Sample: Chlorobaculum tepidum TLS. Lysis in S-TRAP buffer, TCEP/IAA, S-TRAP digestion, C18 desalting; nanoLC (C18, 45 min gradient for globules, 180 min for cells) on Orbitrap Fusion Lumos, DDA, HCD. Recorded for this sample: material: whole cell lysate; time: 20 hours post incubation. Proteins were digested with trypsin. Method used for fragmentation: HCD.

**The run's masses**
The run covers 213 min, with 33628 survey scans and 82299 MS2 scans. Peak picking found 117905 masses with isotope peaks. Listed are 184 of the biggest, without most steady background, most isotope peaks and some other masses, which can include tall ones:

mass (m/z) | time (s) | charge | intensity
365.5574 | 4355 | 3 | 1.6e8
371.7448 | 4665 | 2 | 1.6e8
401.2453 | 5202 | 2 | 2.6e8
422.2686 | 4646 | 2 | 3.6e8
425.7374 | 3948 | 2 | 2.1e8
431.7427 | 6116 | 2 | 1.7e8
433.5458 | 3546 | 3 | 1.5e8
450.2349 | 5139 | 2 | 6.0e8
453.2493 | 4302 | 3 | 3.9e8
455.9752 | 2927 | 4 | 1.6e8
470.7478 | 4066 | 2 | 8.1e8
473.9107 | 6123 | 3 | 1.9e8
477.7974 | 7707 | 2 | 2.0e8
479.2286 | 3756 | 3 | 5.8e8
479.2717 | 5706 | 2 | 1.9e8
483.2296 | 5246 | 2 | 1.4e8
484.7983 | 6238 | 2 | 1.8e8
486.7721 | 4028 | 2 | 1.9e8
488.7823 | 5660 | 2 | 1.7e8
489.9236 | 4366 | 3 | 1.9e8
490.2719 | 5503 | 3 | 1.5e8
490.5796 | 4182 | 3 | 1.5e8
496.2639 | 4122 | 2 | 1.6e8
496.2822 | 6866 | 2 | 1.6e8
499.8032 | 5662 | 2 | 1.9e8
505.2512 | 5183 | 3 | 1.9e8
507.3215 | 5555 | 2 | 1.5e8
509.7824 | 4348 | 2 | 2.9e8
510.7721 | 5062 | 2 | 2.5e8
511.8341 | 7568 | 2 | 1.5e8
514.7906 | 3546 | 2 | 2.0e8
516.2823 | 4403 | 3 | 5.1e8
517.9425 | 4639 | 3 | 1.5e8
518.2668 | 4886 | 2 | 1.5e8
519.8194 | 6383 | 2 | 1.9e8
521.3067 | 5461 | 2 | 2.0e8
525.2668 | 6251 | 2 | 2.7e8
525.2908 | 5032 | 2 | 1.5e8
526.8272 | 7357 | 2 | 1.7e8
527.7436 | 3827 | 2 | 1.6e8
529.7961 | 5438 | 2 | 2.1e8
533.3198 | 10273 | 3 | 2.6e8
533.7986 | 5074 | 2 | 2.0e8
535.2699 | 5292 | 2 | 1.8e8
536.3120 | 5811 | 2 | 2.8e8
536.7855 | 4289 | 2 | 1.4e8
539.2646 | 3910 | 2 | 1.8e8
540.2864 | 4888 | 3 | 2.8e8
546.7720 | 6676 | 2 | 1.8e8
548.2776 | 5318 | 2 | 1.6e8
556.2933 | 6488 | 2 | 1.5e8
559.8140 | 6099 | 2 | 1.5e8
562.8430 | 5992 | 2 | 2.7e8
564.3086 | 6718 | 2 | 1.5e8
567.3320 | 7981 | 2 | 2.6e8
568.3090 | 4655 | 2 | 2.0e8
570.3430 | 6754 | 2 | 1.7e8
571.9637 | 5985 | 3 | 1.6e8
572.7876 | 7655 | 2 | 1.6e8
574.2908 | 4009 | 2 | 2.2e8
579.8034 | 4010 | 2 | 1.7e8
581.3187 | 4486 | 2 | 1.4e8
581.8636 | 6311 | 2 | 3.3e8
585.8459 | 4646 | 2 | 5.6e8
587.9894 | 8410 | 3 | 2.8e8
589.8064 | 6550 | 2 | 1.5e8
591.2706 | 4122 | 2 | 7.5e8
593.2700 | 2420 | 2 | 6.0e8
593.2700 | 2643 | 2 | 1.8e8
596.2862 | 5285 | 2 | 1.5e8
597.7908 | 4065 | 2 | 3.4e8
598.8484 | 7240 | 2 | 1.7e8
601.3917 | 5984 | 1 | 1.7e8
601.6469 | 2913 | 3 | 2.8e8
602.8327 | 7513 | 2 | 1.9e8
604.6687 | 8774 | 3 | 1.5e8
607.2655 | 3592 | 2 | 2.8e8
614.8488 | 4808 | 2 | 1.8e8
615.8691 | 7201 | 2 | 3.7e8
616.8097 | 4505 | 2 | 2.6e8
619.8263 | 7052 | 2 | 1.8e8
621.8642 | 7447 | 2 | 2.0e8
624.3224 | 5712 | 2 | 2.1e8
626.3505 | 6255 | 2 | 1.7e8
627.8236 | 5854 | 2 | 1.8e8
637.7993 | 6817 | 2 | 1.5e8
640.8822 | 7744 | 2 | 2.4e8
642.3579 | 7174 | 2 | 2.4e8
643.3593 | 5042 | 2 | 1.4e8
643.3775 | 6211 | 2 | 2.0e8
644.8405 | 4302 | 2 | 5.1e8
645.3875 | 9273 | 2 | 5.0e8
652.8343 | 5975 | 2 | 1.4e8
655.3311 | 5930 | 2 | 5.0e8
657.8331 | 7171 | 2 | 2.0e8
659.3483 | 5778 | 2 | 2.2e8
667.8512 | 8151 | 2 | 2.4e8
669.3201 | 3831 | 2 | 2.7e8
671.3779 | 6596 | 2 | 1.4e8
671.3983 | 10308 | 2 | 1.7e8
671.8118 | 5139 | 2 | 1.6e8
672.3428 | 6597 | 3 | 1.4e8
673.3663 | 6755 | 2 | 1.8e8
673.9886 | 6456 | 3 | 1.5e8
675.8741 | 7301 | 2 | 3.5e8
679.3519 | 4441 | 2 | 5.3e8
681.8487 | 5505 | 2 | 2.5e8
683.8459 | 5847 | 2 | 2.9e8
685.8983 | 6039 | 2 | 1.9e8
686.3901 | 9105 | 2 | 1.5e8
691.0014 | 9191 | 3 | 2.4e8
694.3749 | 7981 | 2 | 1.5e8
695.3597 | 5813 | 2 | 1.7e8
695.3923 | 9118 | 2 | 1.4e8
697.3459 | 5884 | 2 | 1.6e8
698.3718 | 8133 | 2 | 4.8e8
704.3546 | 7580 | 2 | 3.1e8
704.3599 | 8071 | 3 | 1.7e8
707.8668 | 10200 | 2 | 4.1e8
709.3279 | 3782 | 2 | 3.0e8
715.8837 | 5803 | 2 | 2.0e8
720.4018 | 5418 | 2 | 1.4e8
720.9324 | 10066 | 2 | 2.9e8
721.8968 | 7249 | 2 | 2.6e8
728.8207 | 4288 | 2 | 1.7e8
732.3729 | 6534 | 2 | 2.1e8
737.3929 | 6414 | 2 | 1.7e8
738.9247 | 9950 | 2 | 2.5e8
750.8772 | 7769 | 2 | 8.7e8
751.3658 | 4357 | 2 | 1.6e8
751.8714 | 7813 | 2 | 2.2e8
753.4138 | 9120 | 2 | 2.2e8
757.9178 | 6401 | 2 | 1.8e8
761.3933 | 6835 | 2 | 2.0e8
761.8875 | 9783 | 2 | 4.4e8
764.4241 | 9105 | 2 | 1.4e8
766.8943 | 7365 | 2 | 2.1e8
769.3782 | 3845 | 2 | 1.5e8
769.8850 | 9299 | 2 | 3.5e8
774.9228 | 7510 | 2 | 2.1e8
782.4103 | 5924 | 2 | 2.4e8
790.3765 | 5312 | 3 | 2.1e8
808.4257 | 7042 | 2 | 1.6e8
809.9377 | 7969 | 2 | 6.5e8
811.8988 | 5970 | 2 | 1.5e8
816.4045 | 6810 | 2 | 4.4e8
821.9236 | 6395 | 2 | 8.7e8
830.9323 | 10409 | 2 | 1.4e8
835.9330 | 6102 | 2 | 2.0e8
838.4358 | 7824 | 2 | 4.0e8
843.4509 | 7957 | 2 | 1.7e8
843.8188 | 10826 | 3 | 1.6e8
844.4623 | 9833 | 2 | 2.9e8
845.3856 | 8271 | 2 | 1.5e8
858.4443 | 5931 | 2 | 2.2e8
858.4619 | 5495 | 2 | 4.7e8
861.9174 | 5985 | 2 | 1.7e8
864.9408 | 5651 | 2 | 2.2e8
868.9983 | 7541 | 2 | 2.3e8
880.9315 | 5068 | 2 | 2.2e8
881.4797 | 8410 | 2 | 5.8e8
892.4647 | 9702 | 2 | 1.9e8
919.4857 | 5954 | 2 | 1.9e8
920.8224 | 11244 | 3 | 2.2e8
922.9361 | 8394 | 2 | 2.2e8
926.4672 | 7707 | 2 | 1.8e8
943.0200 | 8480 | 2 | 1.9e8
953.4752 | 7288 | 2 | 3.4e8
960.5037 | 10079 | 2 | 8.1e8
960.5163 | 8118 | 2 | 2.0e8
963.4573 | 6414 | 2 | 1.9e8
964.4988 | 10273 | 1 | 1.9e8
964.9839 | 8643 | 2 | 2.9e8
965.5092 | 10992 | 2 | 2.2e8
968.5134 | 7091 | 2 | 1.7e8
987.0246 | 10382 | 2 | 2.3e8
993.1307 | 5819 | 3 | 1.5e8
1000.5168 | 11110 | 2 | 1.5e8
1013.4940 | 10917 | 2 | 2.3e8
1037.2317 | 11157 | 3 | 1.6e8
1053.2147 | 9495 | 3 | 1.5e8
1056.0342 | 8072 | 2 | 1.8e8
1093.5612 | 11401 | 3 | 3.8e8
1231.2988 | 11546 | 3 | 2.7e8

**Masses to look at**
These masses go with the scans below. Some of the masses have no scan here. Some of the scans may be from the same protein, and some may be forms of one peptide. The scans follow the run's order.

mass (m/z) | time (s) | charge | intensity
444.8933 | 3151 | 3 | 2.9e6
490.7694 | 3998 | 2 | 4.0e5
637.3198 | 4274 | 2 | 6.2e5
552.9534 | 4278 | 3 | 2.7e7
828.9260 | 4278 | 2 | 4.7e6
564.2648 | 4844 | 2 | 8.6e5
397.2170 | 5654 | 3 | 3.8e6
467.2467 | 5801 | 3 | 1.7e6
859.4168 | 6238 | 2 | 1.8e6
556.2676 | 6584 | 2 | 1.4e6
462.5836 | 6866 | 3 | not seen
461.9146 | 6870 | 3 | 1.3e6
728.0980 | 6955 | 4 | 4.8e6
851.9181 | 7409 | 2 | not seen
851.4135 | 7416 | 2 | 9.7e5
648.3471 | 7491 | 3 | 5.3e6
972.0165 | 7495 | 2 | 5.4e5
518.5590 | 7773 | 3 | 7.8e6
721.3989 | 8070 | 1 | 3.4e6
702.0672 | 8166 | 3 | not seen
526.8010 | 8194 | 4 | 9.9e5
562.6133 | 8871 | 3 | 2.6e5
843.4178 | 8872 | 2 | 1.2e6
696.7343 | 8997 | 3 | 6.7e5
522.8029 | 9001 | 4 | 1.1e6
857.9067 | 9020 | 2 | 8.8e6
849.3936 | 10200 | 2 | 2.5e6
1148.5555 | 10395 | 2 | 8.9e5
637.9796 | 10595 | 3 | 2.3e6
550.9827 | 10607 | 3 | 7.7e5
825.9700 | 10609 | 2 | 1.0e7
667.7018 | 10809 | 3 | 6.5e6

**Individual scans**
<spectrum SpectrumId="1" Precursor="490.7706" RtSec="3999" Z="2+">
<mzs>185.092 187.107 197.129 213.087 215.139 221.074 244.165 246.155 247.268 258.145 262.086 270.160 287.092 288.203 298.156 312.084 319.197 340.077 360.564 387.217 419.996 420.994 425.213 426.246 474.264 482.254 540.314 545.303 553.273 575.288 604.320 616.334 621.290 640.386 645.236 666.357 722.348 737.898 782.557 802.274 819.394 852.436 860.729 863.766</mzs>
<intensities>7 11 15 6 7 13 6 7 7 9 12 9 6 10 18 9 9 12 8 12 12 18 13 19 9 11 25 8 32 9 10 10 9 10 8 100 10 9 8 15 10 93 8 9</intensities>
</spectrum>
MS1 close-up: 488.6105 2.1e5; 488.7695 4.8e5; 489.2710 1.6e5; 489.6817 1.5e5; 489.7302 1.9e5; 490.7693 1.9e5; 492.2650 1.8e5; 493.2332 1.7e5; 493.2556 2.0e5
Fragment ions: 425.213 -> y3; 553.273 -> y4; 666.357 -> y5; 852.436 -> y6; 298.156 -> b2-NH3; 482.254 -> p-NH3++
Sequence: KWIQSYR (prob. 98%)

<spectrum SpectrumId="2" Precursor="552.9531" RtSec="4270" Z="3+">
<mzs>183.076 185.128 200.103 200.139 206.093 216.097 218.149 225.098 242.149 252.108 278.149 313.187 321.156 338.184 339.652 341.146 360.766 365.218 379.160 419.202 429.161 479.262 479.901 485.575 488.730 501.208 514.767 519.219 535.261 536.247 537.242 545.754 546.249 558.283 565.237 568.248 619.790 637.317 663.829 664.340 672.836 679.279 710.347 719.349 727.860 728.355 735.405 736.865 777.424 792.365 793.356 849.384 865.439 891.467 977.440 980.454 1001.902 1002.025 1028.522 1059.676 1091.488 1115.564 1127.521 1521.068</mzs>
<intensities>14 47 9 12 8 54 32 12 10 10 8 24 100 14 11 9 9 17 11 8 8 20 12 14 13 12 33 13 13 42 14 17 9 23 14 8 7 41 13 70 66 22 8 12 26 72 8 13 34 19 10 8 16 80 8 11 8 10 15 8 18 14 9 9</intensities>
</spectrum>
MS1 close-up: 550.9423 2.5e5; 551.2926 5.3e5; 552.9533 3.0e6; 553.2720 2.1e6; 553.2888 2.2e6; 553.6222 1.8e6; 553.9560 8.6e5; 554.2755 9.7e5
Fragment ions: 218.149 -> y2; 365.218 -> y3; 479.262 -> y4; 664.340 -> y6; 777.424 -> y7; 891.467 -> y8; 1028.522 -> y9; 514.767 -> y9++; 1115.564 -> y10; 558.283 -> y10++; 637.317 -> y12++; 672.836 -> y13++; 736.865 -> y14++; 185.128 -> b2; 313.187 -> b3; 200.139 -> y2-H2O; 663.829 -> y13-H2O++; 727.860 -> y14-H2O++; 728.355 -> y14-NH3++; 200.103 -> QA internal; 225.098 -> SH internal; 242.149 -> LQ internal; 252.108 -> HN internal
Sequence: ALQAGTSHNLGQNFAK (prob. 99%)

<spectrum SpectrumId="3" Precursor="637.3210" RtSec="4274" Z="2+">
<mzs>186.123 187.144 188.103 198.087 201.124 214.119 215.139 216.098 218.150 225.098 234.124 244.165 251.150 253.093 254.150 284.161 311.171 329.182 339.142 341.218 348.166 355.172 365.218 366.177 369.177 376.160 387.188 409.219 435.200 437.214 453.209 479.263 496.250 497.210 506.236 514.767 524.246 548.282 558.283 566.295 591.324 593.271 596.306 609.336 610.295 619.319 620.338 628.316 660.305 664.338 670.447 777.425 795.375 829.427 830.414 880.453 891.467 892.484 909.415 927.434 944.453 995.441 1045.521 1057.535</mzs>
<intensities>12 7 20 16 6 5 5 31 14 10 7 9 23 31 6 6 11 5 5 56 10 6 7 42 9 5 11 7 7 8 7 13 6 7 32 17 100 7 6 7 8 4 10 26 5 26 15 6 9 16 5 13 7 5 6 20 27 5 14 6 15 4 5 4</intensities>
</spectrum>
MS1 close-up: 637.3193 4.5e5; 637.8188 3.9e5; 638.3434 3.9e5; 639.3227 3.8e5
Compared with scan 2, this peptide measures about 383.21 Da lighter. Shared peaks include that scan's y2, y3, y4, y6, y7, y8, y9++ and y10++.
Fragment ions: 218.150 -> y2; 365.218 -> y3; 479.263 -> y4; 664.338 -> y6; 777.425 -> y7; 891.467 -> y8; 514.767 -> y9++; 558.283 -> y10++; 497.210 -> b5; 610.295 -> b6; 795.375 -> b8; 909.415 -> b9; 201.124 -> y2-NH3; 593.271 -> b6-NH3; 628.316 -> p-H2O++
Sequence: GTSHNLGQNFAK (prob. 90%)

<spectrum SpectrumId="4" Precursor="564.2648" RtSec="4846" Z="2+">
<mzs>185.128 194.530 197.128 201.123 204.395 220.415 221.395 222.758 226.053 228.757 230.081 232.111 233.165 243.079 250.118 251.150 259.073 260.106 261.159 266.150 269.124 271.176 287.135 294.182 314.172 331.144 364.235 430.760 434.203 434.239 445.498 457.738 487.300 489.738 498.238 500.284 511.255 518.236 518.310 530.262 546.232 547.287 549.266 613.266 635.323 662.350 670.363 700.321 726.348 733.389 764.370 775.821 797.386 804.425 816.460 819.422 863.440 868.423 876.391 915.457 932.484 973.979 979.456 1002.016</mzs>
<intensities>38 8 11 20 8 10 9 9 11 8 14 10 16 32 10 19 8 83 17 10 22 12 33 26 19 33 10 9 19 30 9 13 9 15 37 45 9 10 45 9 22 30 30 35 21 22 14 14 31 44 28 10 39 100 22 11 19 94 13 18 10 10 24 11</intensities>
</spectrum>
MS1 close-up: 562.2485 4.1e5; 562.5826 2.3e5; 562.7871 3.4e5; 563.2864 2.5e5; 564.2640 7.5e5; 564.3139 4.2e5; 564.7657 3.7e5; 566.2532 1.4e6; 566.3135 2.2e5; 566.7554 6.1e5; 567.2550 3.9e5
Fragment ions: 294.182 -> y2; 498.238 -> y4; 613.266 -> y5; 726.348 -> y6; 797.386 -> y7; 868.423 -> y8; 260.106 -> b2; 331.144 -> b3; 434.239 -> y4-CH4SO; 549.266 -> y5-CH4SO; 662.350 -> y6-CH4SO; 733.389 -> y7-CH4SO; 804.425 -> y8-CH4SO; 932.484 -> y9-CH4SO; 979.456 -> y9-NH3; 489.738 -> y9-H2O++; 243.079 -> b2-NH3; 232.111 -> a2
Sequence: MQAALDGM[Oxidation]FK (prob. 99%)

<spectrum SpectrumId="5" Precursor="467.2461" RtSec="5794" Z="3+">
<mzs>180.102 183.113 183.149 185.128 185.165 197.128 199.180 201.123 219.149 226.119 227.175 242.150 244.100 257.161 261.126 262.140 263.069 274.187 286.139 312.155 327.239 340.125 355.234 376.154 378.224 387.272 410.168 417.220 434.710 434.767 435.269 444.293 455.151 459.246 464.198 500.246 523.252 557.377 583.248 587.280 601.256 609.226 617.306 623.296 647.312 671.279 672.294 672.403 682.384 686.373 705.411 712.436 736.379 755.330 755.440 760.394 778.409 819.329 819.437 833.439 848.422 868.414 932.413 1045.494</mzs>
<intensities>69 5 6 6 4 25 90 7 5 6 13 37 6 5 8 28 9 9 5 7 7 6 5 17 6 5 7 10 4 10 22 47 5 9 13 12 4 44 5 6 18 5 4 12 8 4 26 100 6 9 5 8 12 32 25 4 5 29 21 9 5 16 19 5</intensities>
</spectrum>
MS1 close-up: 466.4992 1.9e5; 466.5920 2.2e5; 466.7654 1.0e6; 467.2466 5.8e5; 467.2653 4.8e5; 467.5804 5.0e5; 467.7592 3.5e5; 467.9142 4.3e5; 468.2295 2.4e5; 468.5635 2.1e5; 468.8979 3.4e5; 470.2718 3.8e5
Fragment ions: 262.140 -> y2; 464.198 -> y4; 601.256 -> y5; 672.294 -> y6; 819.329 -> y7; 410.168 -> y7++; 932.413 -> y8; 1045.494 -> y9; 523.252 -> y9++; 587.280 -> y11++; 227.175 -> b2; 355.234 -> b4; 583.248 -> y5-H2O; 755.330 -> y7-CH4SO; 868.414 -> y8-CH4SO; 199.180 -> a2; 327.239 -> a4; 242.150 -> IGA internal; 340.125 -> HSD internal; 455.151 -> HSDD internal
Sequence: LIGALIM[Oxidation]AHSDDK (prob. 99%)
Probable co-eluting peptide: LM[Oxidation]DLGLVR (2+, m/z 466.76): 261.126 -> b2; 274.187 -> y2; 376.154 -> b3; 387.272 -> y3; 444.293 -> y4; 557.377 -> y5; 672.403 -> y6; 819.437 -> y7

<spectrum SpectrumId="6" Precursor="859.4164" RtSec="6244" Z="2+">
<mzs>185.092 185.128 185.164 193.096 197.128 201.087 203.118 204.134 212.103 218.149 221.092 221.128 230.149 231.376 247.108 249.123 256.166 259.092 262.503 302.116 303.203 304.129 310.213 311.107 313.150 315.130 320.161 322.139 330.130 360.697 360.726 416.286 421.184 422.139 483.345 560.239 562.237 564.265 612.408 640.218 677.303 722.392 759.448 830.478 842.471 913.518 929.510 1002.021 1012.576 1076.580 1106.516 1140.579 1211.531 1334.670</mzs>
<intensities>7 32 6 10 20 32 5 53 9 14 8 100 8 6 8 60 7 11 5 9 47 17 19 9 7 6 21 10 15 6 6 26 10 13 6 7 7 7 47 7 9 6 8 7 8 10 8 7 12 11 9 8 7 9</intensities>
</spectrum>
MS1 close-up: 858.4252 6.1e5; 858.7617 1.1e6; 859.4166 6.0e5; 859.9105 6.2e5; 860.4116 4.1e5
Fragment ions: 204.134 -> y2; 303.203 -> y3; 416.286 -> y4; 612.408 -> y6; 759.448 -> y7; 830.478 -> y8; 1140.579 -> y10; 249.123 -> b2; 320.161 -> b3; 913.518 -> y9-CH4SO; 1076.580 -> y10-CH4SO; 1334.670 -> y12-CH4SO; 560.239 -> b5-H2O; 221.128 -> a2; 197.128 -> PV internal; 201.087 -> AE internal; 259.092 -> EE internal; 310.213 -> PVI internal; 311.107 -> YM[Oxidation] internal; 330.130 -> AEE internal
Sequence: TFAEEYM[Oxidation]AM[Oxidation]PVIVGK (prob. 99%)

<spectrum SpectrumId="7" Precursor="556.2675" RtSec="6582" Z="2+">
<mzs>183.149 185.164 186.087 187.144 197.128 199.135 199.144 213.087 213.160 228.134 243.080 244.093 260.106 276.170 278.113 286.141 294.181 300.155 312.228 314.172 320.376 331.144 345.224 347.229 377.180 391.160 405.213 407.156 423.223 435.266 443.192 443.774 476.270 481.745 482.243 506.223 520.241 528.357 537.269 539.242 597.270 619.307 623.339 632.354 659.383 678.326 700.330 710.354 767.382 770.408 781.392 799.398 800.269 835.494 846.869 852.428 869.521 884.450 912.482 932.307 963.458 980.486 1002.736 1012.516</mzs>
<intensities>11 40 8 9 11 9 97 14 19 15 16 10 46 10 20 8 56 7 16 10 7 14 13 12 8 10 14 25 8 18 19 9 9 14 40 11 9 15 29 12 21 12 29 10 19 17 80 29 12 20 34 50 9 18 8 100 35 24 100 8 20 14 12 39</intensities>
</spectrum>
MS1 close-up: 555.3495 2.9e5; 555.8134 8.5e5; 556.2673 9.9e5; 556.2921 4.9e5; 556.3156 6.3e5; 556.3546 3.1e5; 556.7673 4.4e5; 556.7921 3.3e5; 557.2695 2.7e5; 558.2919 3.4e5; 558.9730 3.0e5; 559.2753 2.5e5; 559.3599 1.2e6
Against scan 4, this peptide measures about 15.99 Da lighter. The peaks in common include that scan's b2, b3 and y2. Shifted by that mass: scan 4's y4 to 482.243, y5 to 597.270, y6 to 710.354, y7 to 781.392, y8 to 852.428.
Fragment ions: 294.181 -> y2; 482.243 -> y4; 597.270 -> y5; 710.354 -> y6; 781.392 -> y7; 852.428 -> y8; 980.486 -> y9; 260.106 -> b2; 331.144 -> b3; 276.170 -> y2-H2O; 963.458 -> y9-NH3; 481.745 -> y9-H2O++; 243.080 -> b2-NH3; 286.141 -> LDG internal; 300.155 -> ALD internal
Sequence: MQAALDGMFK (prob. 99%)
Probable co-eluting peptide: VVLVYNEFK (2+, m/z 555.81): 199.144 -> b2; 312.228 -> b3; 423.223 -> y3; 537.269 -> y4; 700.330 -> y5; 799.398 -> y6; 912.482 -> y7

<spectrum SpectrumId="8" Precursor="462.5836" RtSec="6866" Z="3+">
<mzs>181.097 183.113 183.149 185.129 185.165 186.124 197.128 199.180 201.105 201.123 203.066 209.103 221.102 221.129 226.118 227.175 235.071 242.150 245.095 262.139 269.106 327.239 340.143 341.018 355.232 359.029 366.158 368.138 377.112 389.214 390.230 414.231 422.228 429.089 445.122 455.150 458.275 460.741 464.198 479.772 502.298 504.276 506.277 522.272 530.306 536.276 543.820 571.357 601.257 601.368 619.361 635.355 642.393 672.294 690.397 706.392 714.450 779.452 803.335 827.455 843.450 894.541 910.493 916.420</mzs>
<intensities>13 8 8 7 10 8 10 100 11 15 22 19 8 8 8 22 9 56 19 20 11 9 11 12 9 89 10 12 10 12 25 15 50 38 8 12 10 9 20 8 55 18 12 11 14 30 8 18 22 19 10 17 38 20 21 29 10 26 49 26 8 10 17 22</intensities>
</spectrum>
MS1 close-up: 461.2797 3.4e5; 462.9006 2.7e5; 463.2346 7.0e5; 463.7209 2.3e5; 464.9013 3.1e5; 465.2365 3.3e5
Fragment ions: 262.139 -> y2; 464.198 -> y4; 601.257 -> y5; 672.294 -> y6; 803.335 -> y7; 916.420 -> y8; 227.175 -> b2; 355.232 -> b4; 199.180 -> a2; 327.239 -> a4; 242.150 -> IGA internal; 340.143 -> MAH internal; 455.150 -> HSDD internal
Sequence: LIGALIMAHSDDK selected as M+2 (prob. 99%)

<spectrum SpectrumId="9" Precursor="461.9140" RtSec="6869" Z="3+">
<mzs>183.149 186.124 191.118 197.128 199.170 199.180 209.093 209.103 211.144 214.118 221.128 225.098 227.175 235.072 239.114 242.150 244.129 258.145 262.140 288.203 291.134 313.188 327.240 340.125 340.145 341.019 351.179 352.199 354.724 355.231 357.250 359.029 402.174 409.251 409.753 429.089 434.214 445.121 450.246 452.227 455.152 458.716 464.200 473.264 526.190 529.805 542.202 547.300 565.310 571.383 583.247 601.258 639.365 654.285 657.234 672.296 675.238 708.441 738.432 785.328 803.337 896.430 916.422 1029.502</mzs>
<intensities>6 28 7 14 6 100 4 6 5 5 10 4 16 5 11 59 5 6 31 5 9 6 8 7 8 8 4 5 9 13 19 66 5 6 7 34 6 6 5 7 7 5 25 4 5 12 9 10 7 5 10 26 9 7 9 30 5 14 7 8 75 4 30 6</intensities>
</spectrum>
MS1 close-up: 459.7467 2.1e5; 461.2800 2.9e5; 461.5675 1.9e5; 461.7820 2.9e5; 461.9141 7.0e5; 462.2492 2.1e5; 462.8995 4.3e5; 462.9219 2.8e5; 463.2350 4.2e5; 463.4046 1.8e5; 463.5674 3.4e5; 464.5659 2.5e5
Relative to scan 5, the neutral mass is about 16.00 Da lighter. The peaks in common include scan 5's b2, b4, y2, y4, y5 and y6. Shifted by that mass, divided by the ion's charge: scan 5's y7 to 803.337, y7++ to 402.174, y8 to 916.422, y9 to 1029.502.
Fragment ions: 262.140 -> y2; 464.200 -> y4; 601.258 -> y5; 672.296 -> y6; 803.337 -> y7; 402.174 -> y7++; 916.422 -> y8; 458.716 -> y8++; 1029.502 -> y9; 227.175 -> b2; 355.231 -> b4; 244.129 -> y2-H2O; 583.247 -> y5-H2O; 654.285 -> y6-H2O; 785.328 -> y7-H2O; 199.180 -> a2; 327.240 -> a4; 209.103 -> AH internal; 225.098 -> HS internal; 242.150 -> IGA internal; 340.125 -> HSD internal; 340.145 -> MAH internal; 455.152 -> HSDD internal
Sequence: LIGALIMAHSDDK (prob. 99%)

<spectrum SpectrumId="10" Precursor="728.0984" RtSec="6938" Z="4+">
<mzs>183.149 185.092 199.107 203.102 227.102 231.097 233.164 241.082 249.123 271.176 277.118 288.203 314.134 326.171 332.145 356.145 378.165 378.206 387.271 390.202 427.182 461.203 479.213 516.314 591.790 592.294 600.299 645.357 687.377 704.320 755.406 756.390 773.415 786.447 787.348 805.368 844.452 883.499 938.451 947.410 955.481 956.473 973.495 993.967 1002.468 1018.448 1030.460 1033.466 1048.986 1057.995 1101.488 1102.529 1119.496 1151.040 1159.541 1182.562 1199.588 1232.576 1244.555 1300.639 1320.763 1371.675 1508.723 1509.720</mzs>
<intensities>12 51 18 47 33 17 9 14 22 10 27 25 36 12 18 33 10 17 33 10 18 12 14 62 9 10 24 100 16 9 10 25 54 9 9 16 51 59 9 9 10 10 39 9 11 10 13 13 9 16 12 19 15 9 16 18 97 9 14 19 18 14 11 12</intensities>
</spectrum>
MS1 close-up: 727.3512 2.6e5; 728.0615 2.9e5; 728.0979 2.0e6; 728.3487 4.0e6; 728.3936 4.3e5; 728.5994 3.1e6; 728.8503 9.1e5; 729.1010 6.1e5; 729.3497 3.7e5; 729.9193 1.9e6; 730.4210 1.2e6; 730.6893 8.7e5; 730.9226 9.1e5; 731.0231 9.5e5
Fragment ions: 288.203 -> y2; 387.271 -> y3; 516.314 -> y4; 645.357 -> y5; 773.415 -> y6; 844.452 -> y7; 973.495 -> y8; 1102.529 -> y9; 1199.588 -> y10; 600.299 -> y10++; 1300.639 -> y11; 1371.675 -> y12; 1508.723 -> y13; 1002.468 -> y18++; 1159.541 -> y20++; 203.102 -> b2; 332.145 -> b3; 479.213 -> b4; 592.294 -> b5; 805.368 -> b14++; 1033.466 -> b18++; 271.176 -> y2-NH3; 755.406 -> y6-H2O; 756.390 -> y6-NH3; 378.206 -> y6-H2O++; 955.481 -> y8-H2O; 956.473 -> y8-NH3; 1182.562 -> y10-NH3; 591.790 -> y10-NH3++; 993.967 -> y18-NH3++; 1057.995 -> y19-NH3++; 1151.040 -> y20-NH3++; 185.092 -> b2-H2O; 314.134 -> b3-H2O; 461.203 -> b4-H2O; 1018.448 -> b8-NH3; 199.107 -> TP internal; 227.102 -> PE internal; 231.097 -> TE internal; 249.123 -> EF-CO internal; 277.118 -> EF internal; 356.145 -> PEE internal; 378.165 -> TEF internal; 390.202 -> EFL internal; 427.182 -> PEEA internal; 1509.720 -> y13 M+1
Sequence: TTEFLWQEGHTAHATPEEAQEEVIR (prob. 99%)
Probable co-eluting peptide: GM[Oxidation]SAVNTGKPIQVPVGGEVLGR (3+, m/z 728.06): 687.377 -> y7; 786.447 -> y8; 883.499 -> y9; 1320.763 -> y13

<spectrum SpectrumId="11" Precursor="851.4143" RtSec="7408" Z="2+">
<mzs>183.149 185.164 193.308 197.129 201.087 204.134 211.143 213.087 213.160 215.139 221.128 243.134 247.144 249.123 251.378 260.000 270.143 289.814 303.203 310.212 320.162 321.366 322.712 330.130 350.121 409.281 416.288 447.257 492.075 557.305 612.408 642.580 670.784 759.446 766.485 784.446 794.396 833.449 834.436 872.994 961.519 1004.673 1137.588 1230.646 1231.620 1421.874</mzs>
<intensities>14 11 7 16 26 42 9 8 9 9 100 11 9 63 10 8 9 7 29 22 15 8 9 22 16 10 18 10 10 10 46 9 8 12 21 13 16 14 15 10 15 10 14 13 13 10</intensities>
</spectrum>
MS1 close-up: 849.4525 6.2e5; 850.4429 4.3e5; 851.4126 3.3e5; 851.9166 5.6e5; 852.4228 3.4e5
Against scan 6, the neutral mass is about 16.00 Da lighter. Shared peaks include that scan's b2, b3, y2, y3, y4, y6 and y7.
Fragment ions: 204.134 -> y2; 303.203 -> y3; 416.288 -> y4; 612.408 -> y6; 759.446 -> y7; 961.519 -> y9; 249.123 -> b2; 320.162 -> b3; 766.485 -> y8-CH4SO; 221.128 -> a2; 185.164 -> VI-CO internal; 197.129 -> PV internal; 201.087 -> AE internal; 213.160 -> VI internal; 310.212 -> PVI internal; 330.130 -> AEE internal; 350.121 -> MAM[Oxidation] internal; 409.281 -> PVIV internal
Sequence: TFAEEYMAM[Oxidation]PVIVGK (prob. 95%)

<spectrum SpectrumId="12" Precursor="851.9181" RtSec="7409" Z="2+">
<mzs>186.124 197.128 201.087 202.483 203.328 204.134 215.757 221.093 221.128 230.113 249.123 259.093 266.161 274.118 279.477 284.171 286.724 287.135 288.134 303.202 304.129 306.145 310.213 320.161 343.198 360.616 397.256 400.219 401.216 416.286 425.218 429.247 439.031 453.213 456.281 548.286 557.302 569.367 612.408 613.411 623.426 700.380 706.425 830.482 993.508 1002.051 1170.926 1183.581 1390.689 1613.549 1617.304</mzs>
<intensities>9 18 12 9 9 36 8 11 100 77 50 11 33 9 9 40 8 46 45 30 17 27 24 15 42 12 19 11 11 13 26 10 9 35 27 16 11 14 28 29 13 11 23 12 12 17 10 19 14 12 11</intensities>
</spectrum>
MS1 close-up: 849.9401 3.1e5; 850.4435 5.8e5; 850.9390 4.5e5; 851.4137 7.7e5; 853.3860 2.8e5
Fragment ions: 204.134 -> y2; 303.202 -> y3; 416.286 -> y4; 612.408 -> y6; 830.482 -> y8; 249.123 -> b2; 320.161 -> b3; 186.124 -> y2-H2O; 221.128 -> a2; 310.213 -> PVI internal; 613.411 -> y6 M+1
Sequence: TFAEEYMAM[Oxidation]PVIVGK selected as M+1 (prob. 90%); TFAEEYM[Oxidation]AMPVIVGK selected as M+1 (prob. 10%)

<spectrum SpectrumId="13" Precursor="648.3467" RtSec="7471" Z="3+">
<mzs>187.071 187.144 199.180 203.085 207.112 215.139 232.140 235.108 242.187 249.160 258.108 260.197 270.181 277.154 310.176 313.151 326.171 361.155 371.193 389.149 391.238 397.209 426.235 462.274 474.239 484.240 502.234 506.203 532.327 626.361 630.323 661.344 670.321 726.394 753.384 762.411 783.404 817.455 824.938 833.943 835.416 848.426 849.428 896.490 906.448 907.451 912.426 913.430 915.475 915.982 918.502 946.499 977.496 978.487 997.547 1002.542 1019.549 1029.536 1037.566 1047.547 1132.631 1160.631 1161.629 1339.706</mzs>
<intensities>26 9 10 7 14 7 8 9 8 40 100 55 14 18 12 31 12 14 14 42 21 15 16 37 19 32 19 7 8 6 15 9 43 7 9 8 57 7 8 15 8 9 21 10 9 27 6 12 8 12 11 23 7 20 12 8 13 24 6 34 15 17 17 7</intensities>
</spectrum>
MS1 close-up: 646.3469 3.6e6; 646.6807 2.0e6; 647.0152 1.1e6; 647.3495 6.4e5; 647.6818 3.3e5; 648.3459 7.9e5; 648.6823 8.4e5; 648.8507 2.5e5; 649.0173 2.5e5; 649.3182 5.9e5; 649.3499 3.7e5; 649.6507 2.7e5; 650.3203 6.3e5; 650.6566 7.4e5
Fragment ions: 310.176 -> y2; 397.209 -> y3; 484.240 -> y4; 670.321 -> y5; 783.404 -> y6; 896.490 -> y7; 833.943 -> y14++; 915.475 -> y15++; 277.154 -> b2; 532.327 -> b4; 817.455 -> b7; 946.499 -> b8; 1047.547 -> b9; 1160.631 -> b10; 824.938 -> y14-H2O++; 1029.536 -> b9-H2O; 249.160 -> a2; 918.502 -> a8; 1019.549 -> a9; 1132.631 -> a10; 915.982 -> y15++ M+1; 1161.629 -> b10 M+1
Sequence: LYVRPTSETIIWSSYK (prob. 99%)

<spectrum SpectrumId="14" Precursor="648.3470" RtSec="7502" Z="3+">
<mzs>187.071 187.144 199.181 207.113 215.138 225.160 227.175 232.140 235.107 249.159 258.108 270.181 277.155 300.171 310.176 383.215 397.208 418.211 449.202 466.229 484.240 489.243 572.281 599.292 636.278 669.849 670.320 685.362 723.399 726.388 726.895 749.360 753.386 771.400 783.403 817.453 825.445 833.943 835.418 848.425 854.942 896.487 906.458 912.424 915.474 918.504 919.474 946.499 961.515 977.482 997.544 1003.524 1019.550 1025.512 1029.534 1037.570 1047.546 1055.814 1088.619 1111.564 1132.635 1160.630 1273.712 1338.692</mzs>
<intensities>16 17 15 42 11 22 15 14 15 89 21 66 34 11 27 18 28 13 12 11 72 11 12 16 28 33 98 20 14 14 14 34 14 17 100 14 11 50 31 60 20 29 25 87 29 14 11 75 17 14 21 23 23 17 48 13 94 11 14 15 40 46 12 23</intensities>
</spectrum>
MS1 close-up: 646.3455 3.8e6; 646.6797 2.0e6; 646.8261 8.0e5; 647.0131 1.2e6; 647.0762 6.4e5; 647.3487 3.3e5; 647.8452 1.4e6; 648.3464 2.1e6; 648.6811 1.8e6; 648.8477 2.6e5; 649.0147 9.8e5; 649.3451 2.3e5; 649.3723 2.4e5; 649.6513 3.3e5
Same precursor as scan 13. Shared peaks include scan 13's y2, y3, y4, y5, y6, y7, y14++ and y15++.
Fragment ions: 310.176 -> y2; 397.208 -> y3; 484.240 -> y4; 670.320 -> y5; 783.403 -> y6; 896.487 -> y7; 997.544 -> y8; 833.943 -> y14++; 915.474 -> y15++; 277.155 -> b2; 817.453 -> b7; 946.499 -> b8; 1047.546 -> b9; 1160.630 -> b10; 1273.712 -> b11; 466.229 -> y4-H2O; 1029.534 -> b9-H2O; 249.159 -> a2; 918.504 -> a8; 1019.550 -> a9; 1132.635 -> a10; 187.144 -> TI-CO internal; 199.181 -> II-CO internal; 215.138 -> TI internal; 227.175 -> II internal; 300.171 -> IW internal
Sequence: LYVRPTSETIIWSSYK (prob. 99%)
Probable co-eluting peptide: YAGEAIGGLYLHVTDHAR (3+, m/z 648.33): 235.107 -> b2; 383.215 -> y3; 599.292 -> y5; 835.418 -> y7; 1111.564 -> y9; 1338.692 -> y12

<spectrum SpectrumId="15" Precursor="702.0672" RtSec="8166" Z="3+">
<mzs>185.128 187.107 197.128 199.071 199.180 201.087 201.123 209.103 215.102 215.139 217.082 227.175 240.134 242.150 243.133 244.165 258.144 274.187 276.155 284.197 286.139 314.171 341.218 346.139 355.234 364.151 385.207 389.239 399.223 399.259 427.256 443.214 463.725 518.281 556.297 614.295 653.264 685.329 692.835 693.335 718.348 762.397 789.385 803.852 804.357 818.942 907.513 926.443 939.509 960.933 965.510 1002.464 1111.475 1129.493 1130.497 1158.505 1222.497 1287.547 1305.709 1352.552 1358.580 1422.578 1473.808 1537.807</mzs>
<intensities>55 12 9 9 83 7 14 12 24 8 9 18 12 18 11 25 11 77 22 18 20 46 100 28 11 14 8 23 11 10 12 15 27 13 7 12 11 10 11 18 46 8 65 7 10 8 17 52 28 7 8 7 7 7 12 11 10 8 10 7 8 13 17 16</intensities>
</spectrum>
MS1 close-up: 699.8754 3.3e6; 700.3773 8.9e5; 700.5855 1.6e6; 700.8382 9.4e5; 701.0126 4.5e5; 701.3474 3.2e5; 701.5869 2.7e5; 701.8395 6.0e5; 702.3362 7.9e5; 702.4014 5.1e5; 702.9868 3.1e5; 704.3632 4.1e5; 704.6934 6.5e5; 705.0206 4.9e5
Compared with scan 5, the neutral mass is about 704.46 Da heavier. Shared peaks include scan 5's b2 and b4. Shifted by that mass, divided by the ion's charge: that scan's y5 to 1305.709 (y12 here), y7++ to 762.397 (y14++ here), y11++ to 939.509 (y18++ here).
Fragment ions: 244.165 -> y2; 341.218 -> y3; 1305.709 -> y12; 762.397 -> y14++; 818.942 -> y15++; 939.509 -> y18++; 227.175 -> b2; 284.197 -> b3; 355.234 -> b4; 907.513 -> y18-CH4SO++; 199.180 -> a2; 242.150 -> IGA internal
Sequence: LIGALIM[Oxidation]AHSDDKGLVLPPK (prob. 90%)

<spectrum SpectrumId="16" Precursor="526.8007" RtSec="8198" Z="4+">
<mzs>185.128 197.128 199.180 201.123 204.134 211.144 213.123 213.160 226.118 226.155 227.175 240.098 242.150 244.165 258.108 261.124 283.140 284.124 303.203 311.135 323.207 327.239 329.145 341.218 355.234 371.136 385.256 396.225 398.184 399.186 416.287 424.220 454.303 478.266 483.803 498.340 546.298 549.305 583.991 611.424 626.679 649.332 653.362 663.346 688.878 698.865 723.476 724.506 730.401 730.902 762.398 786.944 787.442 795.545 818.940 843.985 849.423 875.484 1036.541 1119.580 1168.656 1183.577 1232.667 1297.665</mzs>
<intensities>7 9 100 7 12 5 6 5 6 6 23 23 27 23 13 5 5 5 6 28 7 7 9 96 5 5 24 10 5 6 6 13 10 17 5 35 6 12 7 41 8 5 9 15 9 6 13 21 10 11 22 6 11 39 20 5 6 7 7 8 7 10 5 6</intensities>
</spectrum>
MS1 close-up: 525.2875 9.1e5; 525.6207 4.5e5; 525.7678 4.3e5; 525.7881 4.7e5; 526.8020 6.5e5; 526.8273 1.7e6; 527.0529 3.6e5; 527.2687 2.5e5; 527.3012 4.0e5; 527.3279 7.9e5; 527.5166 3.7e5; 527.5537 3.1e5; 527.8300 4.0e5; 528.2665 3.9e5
The same neutral mass as scan 15, at another charge. Shared peaks include that scan's b2, b4, y2, y3, y14++ and y15++.
Fragment ions: 244.165 -> y2; 341.218 -> y3; 454.303 -> y4; 723.476 -> y7; 483.803 -> y9++; 1168.656 -> y11; 653.362 -> y12++; 688.878 -> y13++; 762.398 -> y14++; 818.940 -> y15++; 546.298 -> y15+++; 875.484 -> y16++; 583.991 -> y16+++; 626.679 -> y18+++; 227.175 -> b2; 355.234 -> b4; 226.155 -> y2-H2O; 323.207 -> y3-H2O; 730.401 -> y14-CH4SO++; 786.944 -> y15-CH4SO++; 199.180 -> a2; 327.239 -> a4; 185.128 -> AL internal; 211.144 -> LP internal; 213.160 -> LV internal; 242.150 -> IGA internal; 730.902 -> y14-CH4SO++ M+1; 787.442 -> y15-CH4SO++ M+1
Sequence: LIGALIM[Oxidation]AHSDDKGLVLPPK (prob. 99%)

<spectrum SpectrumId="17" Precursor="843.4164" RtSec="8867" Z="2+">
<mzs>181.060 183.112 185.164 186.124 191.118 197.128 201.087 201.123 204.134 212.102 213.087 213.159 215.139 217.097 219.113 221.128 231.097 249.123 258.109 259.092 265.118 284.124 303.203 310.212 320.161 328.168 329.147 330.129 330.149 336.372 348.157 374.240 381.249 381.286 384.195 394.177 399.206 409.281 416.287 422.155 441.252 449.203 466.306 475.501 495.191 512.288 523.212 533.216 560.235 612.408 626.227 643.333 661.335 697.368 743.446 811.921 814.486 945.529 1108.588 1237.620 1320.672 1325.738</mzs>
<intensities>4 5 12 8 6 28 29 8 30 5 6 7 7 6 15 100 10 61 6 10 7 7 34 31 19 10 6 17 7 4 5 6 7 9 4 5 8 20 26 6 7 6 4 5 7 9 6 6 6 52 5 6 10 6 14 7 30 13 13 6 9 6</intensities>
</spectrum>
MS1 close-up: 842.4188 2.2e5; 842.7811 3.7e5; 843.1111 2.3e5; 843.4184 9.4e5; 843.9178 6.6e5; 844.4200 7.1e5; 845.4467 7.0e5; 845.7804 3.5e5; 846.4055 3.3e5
Compared with scan 11, this peptide measures about 16.00 Da lighter. Recurring here: that scan's b2, b3, y2, y3, y4 and y6. Moved by the same mass: scan 11's y7 to 743.446, y9 to 945.529.
Fragment ions: 204.134 -> y2; 303.203 -> y3; 416.287 -> y4; 612.408 -> y6; 743.446 -> y7; 814.486 -> y8; 945.529 -> y9; 1108.588 -> y10; 249.123 -> b2; 320.161 -> b3; 449.203 -> b4; 186.124 -> y2-H2O; 560.235 -> b5-H2O; 221.128 -> a2; 185.164 -> VI-CO internal; 191.118 -> FA-CO internal; 197.128 -> PV internal; 201.087 -> AE internal; 213.159 -> VI internal; 219.113 -> FA internal; 231.097 -> EE-CO internal; 259.092 -> EE internal; 310.212 -> PVI internal; 328.168 -> MPV internal; 330.129 -> AEE internal; 348.157 -> FAE internal; 399.206 -> AMPV internal; 409.281 -> PVIV internal; 422.155 -> EEY internal; 441.252 -> MPVI internal; 466.306 -> PVIVG internal; 495.191 -> EYMA internal
Sequence: TFAEEYMAMPVIVGK (prob. 99%)

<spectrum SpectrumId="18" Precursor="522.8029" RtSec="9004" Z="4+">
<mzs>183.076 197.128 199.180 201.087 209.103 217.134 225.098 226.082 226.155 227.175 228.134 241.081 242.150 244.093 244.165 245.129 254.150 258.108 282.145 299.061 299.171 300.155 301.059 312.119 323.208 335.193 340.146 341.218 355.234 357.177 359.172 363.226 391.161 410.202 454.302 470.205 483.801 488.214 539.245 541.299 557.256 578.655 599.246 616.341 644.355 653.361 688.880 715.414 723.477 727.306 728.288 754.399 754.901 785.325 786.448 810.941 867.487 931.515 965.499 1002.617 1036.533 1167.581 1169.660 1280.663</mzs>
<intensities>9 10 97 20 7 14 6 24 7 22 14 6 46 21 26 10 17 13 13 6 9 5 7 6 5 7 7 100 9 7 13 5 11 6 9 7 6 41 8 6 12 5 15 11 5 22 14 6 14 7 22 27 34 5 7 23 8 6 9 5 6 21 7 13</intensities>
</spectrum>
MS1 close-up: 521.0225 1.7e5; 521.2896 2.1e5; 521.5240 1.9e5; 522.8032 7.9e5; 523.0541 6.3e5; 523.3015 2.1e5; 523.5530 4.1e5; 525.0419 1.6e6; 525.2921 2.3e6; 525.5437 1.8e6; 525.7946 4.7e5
Against scan 16, the neutral mass is about 15.99 Da lighter. Shared peaks include scan 16's b4, y2, y3, y4, y7, y9++, y12++ and y13++. Moved by the same mass, divided by the ion's charge: that scan's y14++ to 754.399, y15++ to 810.941, y16++ to 867.487, y16+++ to 578.655.
Fragment ions: 244.165 -> y2; 341.218 -> y3; 454.302 -> y4; 723.477 -> y7; 483.801 -> y9++; 653.361 -> y12++; 688.880 -> y13++; 754.399 -> y14++; 810.941 -> y15++; 867.487 -> y16++; 578.655 -> y16+++; 931.515 -> y18++; 227.175 -> b2; 355.234 -> b4; 226.155 -> y2-H2O; 323.208 -> y3-H2O; 644.355 -> y12-H2O++; 199.180 -> a2; 209.103 -> AH internal; 225.098 -> HS internal; 242.150 -> IGA internal; 340.146 -> MAH internal; 754.901 -> y14++ M+1
Sequence: LIGALIMAHSDDKGLVLPPK (prob. 99%)

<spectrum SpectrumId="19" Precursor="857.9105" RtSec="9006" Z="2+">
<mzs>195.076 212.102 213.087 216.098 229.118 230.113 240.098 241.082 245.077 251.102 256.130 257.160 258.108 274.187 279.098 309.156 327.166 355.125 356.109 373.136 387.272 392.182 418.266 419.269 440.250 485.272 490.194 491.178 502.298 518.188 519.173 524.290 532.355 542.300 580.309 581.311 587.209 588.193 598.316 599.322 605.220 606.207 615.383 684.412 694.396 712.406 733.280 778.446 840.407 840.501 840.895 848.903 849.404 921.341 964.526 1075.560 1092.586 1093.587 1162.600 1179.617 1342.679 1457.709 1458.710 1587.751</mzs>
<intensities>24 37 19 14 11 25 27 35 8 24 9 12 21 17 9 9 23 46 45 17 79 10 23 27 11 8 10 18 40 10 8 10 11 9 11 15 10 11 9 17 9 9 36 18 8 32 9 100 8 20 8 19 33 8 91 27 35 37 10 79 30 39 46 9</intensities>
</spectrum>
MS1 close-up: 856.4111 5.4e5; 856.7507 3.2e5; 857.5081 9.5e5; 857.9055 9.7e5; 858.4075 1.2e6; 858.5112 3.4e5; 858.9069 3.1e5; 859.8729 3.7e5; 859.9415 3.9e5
Fragment ions: 274.187 -> y2; 387.272 -> y3; 502.298 -> y4; 615.383 -> y5; 778.446 -> y6; 964.526 -> y7; 1092.586 -> y8; 1179.617 -> y9; 1342.679 -> y10; 1457.709 -> y11; 258.108 -> b2; 373.136 -> b3; 257.160 -> y2-NH3; 485.272 -> y4-NH3; 1075.560 -> y8-NH3; 1162.600 -> y9-NH3; 581.311 -> y9-H2O++; 240.098 -> b2-H2O; 241.082 -> b2-NH3; 355.125 -> b3-H2O; 356.109 -> b3-NH3; 518.188 -> b4-H2O; 519.173 -> b4-NH3; 605.220 -> b5-H2O; 606.207 -> b5-NH3; 733.280 -> b6-H2O; 230.113 -> a2; 848.903 -> p-H2O++; 216.098 -> SQ internal; 229.118 -> ID internal; 245.077 -> ED internal; 251.102 -> YS internal; 279.098 -> DY internal; 392.182 -> YID internal; 849.404 -> p-H2O++ M+1; 1093.587 -> y8 M+1; 1458.710 -> y11 M+1
Sequence: QEDYSQWYIDLVR (prob. 99%)

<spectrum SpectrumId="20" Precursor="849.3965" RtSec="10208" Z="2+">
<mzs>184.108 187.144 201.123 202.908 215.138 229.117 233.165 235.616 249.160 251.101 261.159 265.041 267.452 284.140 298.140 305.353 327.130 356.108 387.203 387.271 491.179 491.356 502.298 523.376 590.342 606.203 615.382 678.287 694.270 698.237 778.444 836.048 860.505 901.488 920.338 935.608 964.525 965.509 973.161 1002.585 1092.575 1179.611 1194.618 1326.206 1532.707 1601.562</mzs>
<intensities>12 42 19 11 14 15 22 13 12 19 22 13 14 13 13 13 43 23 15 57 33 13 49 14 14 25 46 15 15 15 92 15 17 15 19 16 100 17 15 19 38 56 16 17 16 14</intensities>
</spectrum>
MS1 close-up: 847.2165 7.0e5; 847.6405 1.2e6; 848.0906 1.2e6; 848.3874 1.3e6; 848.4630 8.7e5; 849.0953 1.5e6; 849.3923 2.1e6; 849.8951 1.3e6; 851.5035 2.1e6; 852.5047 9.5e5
Against scan 19, this peptide measures about 17.03 Da lighter. Recurring here: that scan's y3, y4, y5, y6, y7, y8 and y9. Moved by the same mass: that scan's b3 to 356.108.
Fragment ions: 387.271 -> y3; 502.298 -> y4; 615.382 -> y5; 778.444 -> y6; 964.525 -> y7; 1092.575 -> y8; 1179.611 -> y9; 356.108 -> b3; 606.203 -> b5; 920.338 -> b7; 201.123 -> ID-CO internal; 229.117 -> ID internal; 251.101 -> YS internal
Sequence: [Gln->pyro-Glu]-QEDYSQWYIDLVR (prob. 99%)

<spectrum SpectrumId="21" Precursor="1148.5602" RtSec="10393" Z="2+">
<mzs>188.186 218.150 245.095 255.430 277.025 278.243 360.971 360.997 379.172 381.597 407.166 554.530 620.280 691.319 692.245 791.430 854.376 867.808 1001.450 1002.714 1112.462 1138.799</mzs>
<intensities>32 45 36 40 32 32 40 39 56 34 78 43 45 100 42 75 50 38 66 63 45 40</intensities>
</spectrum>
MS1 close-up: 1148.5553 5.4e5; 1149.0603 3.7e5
Fragment ions: 218.150 -> y2; 791.430 -> y7; 407.166 -> b4; 620.280 -> b6; 691.319 -> b7; 854.376 -> b8; 1001.450 -> b9; 379.172 -> a4; 245.095 -> PM[Oxidation] internal
Sequence: [Gln->pyro-Glu]-QTGHVNAYFPM[Oxidation]FIPESFIAK (prob. 90%)

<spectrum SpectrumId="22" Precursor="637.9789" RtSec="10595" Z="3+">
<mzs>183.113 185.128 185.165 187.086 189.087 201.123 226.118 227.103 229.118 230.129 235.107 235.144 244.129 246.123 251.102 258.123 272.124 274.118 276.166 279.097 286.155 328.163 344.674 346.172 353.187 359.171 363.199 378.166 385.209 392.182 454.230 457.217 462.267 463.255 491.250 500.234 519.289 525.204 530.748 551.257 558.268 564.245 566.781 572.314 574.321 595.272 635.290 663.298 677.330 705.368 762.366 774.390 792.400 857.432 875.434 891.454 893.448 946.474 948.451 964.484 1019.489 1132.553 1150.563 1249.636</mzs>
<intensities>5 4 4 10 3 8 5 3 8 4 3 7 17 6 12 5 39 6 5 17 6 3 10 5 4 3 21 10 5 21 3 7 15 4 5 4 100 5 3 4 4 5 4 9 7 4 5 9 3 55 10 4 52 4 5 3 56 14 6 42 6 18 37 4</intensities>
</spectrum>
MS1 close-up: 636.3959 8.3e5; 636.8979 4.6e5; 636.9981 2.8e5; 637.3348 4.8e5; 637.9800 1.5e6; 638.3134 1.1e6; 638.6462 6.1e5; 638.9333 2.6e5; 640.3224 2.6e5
Fragment ions: 276.166 -> y2; 363.199 -> y3; 462.267 -> y4; 519.289 -> y5; 705.368 -> y6; 353.187 -> y6++; 792.400 -> y7; 893.448 -> y8; 964.484 -> y9; 1150.563 -> y10; 1249.636 -> y11; 272.124 -> b3; 385.209 -> b4; 500.234 -> b5; 663.298 -> b6; 762.366 -> b7; 948.451 -> b8; 1019.489 -> b9; 346.172 -> y3-NH3; 344.674 -> y6-NH3++; 774.390 -> y7-H2O; 875.434 -> y8-H2O; 946.474 -> y9-H2O; 1132.553 -> y10-H2O; 566.781 -> y10-H2O++; 244.129 -> a3; 189.087 -> TS internal; 201.123 -> LD-CO internal; 229.118 -> LD internal; 230.129 -> WA-CO internal; 246.123 -> SW-CO internal; 251.102 -> DY-CO internal; 258.123 -> WA internal; 274.118 -> SW internal; 279.097 -> DY internal; 286.155 -> VW internal; 359.171 -> WAT internal; 378.166 -> DYV internal; 392.182 -> LDY internal; 491.250 -> VLDY internal; 564.245 -> DYVW internal
Sequence: DGVLDYVWATSWGVSTR (prob. 99%)

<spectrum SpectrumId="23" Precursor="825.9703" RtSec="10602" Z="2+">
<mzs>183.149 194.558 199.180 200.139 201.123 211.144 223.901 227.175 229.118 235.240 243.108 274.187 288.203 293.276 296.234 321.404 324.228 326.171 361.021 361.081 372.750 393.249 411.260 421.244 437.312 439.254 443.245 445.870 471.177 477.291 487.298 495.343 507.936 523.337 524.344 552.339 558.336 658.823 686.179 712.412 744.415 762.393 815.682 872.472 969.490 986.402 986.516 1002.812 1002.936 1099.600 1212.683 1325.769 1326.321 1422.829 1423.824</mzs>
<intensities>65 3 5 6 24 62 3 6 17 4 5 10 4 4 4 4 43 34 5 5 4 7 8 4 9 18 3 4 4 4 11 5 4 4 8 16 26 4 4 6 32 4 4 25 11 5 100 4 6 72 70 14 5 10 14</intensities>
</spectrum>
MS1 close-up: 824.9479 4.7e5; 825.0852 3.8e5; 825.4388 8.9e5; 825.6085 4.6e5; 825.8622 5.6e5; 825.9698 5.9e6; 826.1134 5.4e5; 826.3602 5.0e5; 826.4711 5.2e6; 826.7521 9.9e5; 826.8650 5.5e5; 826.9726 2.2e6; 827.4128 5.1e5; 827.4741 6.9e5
Fragment ions: 274.187 -> y2; 487.298 -> y4; 558.336 -> y5; 744.415 -> y6; 872.472 -> y7; 986.516 -> y8; 1099.600 -> y9; 1212.683 -> y10; 1325.769 -> y11; 1422.829 -> y12; 229.118 -> b2; 326.171 -> b3; 439.254 -> b4; 552.339 -> b5; 969.490 -> y8-NH3; 421.244 -> b4-H2O; 201.123 -> a2; 411.260 -> a4; 524.344 -> a5; 183.149 -> LP-CO internal; 199.180 -> IL-CO internal; 211.144 -> LP internal; 227.175 -> IL internal; 243.108 -> NQ internal; 324.228 -> LPI internal; 437.312 -> LPIL internal; 1423.824 -> y12 M+1
Sequence: DLPILINQWANVVR (prob. 99%)

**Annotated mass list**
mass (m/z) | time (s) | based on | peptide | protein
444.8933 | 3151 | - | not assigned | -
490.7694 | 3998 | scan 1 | KWIQSYR | proS
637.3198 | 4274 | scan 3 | GTSHNLGQNFAK | proS
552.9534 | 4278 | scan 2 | ALQAGTSHNLGQNFAK | proS
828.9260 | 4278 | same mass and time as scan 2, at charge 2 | ALQAGTSHNLGQNFAK | proS
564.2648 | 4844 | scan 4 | MQAALDGM[Oxidation]FK | proS
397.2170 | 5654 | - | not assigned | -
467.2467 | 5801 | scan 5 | LIGALIM[Oxidation]AHSDDK | proS
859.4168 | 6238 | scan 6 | TFAEEYM[Oxidation]AM[Oxidation]PVIVGK | proS
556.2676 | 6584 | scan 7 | MQAALDGMFK | proS
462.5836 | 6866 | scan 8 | LIGALIMAHSDDK selected as M+2 | proS
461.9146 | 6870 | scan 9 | LIGALIMAHSDDK | proS
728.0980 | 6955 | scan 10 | TTEFLWQEGHTAHATPEEAQEEVIR | proS
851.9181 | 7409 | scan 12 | TFAEEYMAM[Oxidation]PVIVGK selected as M+1 (site uncertain) | proS
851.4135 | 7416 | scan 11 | TFAEEYMAM[Oxidation]PVIVGK | proS
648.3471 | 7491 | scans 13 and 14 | LYVRPTSETIIWSSYK | proS
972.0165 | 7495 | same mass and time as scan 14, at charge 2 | LYVRPTSETIIWSSYK | proS
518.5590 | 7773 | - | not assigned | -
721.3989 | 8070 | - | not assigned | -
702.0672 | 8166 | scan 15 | LIGALIM[Oxidation]AHSDDKGLVLPPK | proS
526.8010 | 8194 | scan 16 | LIGALIM[Oxidation]AHSDDKGLVLPPK | proS
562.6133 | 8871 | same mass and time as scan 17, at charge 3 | TFAEEYMAMPVIVGK | proS
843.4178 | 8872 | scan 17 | TFAEEYMAMPVIVGK | proS
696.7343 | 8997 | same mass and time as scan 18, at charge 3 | LIGALIMAHSDDKGLVLPPK | proS
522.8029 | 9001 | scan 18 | LIGALIMAHSDDKGLVLPPK | proS
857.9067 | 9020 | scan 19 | QEDYSQWYIDLVR | proS
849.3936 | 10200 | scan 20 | [Gln->pyro-Glu]-QEDYSQWYIDLVR | proS
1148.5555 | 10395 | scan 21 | [Gln->pyro-Glu]-QTGHVNAYFPM[Oxidation]FIPESFIAK | proS
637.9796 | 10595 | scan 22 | DGVLDYVWATSWGVSTR | proS
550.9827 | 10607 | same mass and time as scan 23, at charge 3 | DLPILINQWANVVR | proS
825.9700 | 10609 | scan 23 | DLPILINQWANVVR | proS
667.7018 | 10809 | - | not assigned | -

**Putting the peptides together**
- Scans 1, 2, 3, 4, 5, 6, 7, 8, 9, 10, 11, 12, 13, 14, 15, 16, 17, 18, 19, 20, 21, 22 and 23: 13 peptides of Proline--tRNA ligase (proS, Q8KCD1). These scans cover residues 9-21, 48-77, 104-140, 151-175, 182-196, 221-236 and 246-282 of its 481 residues.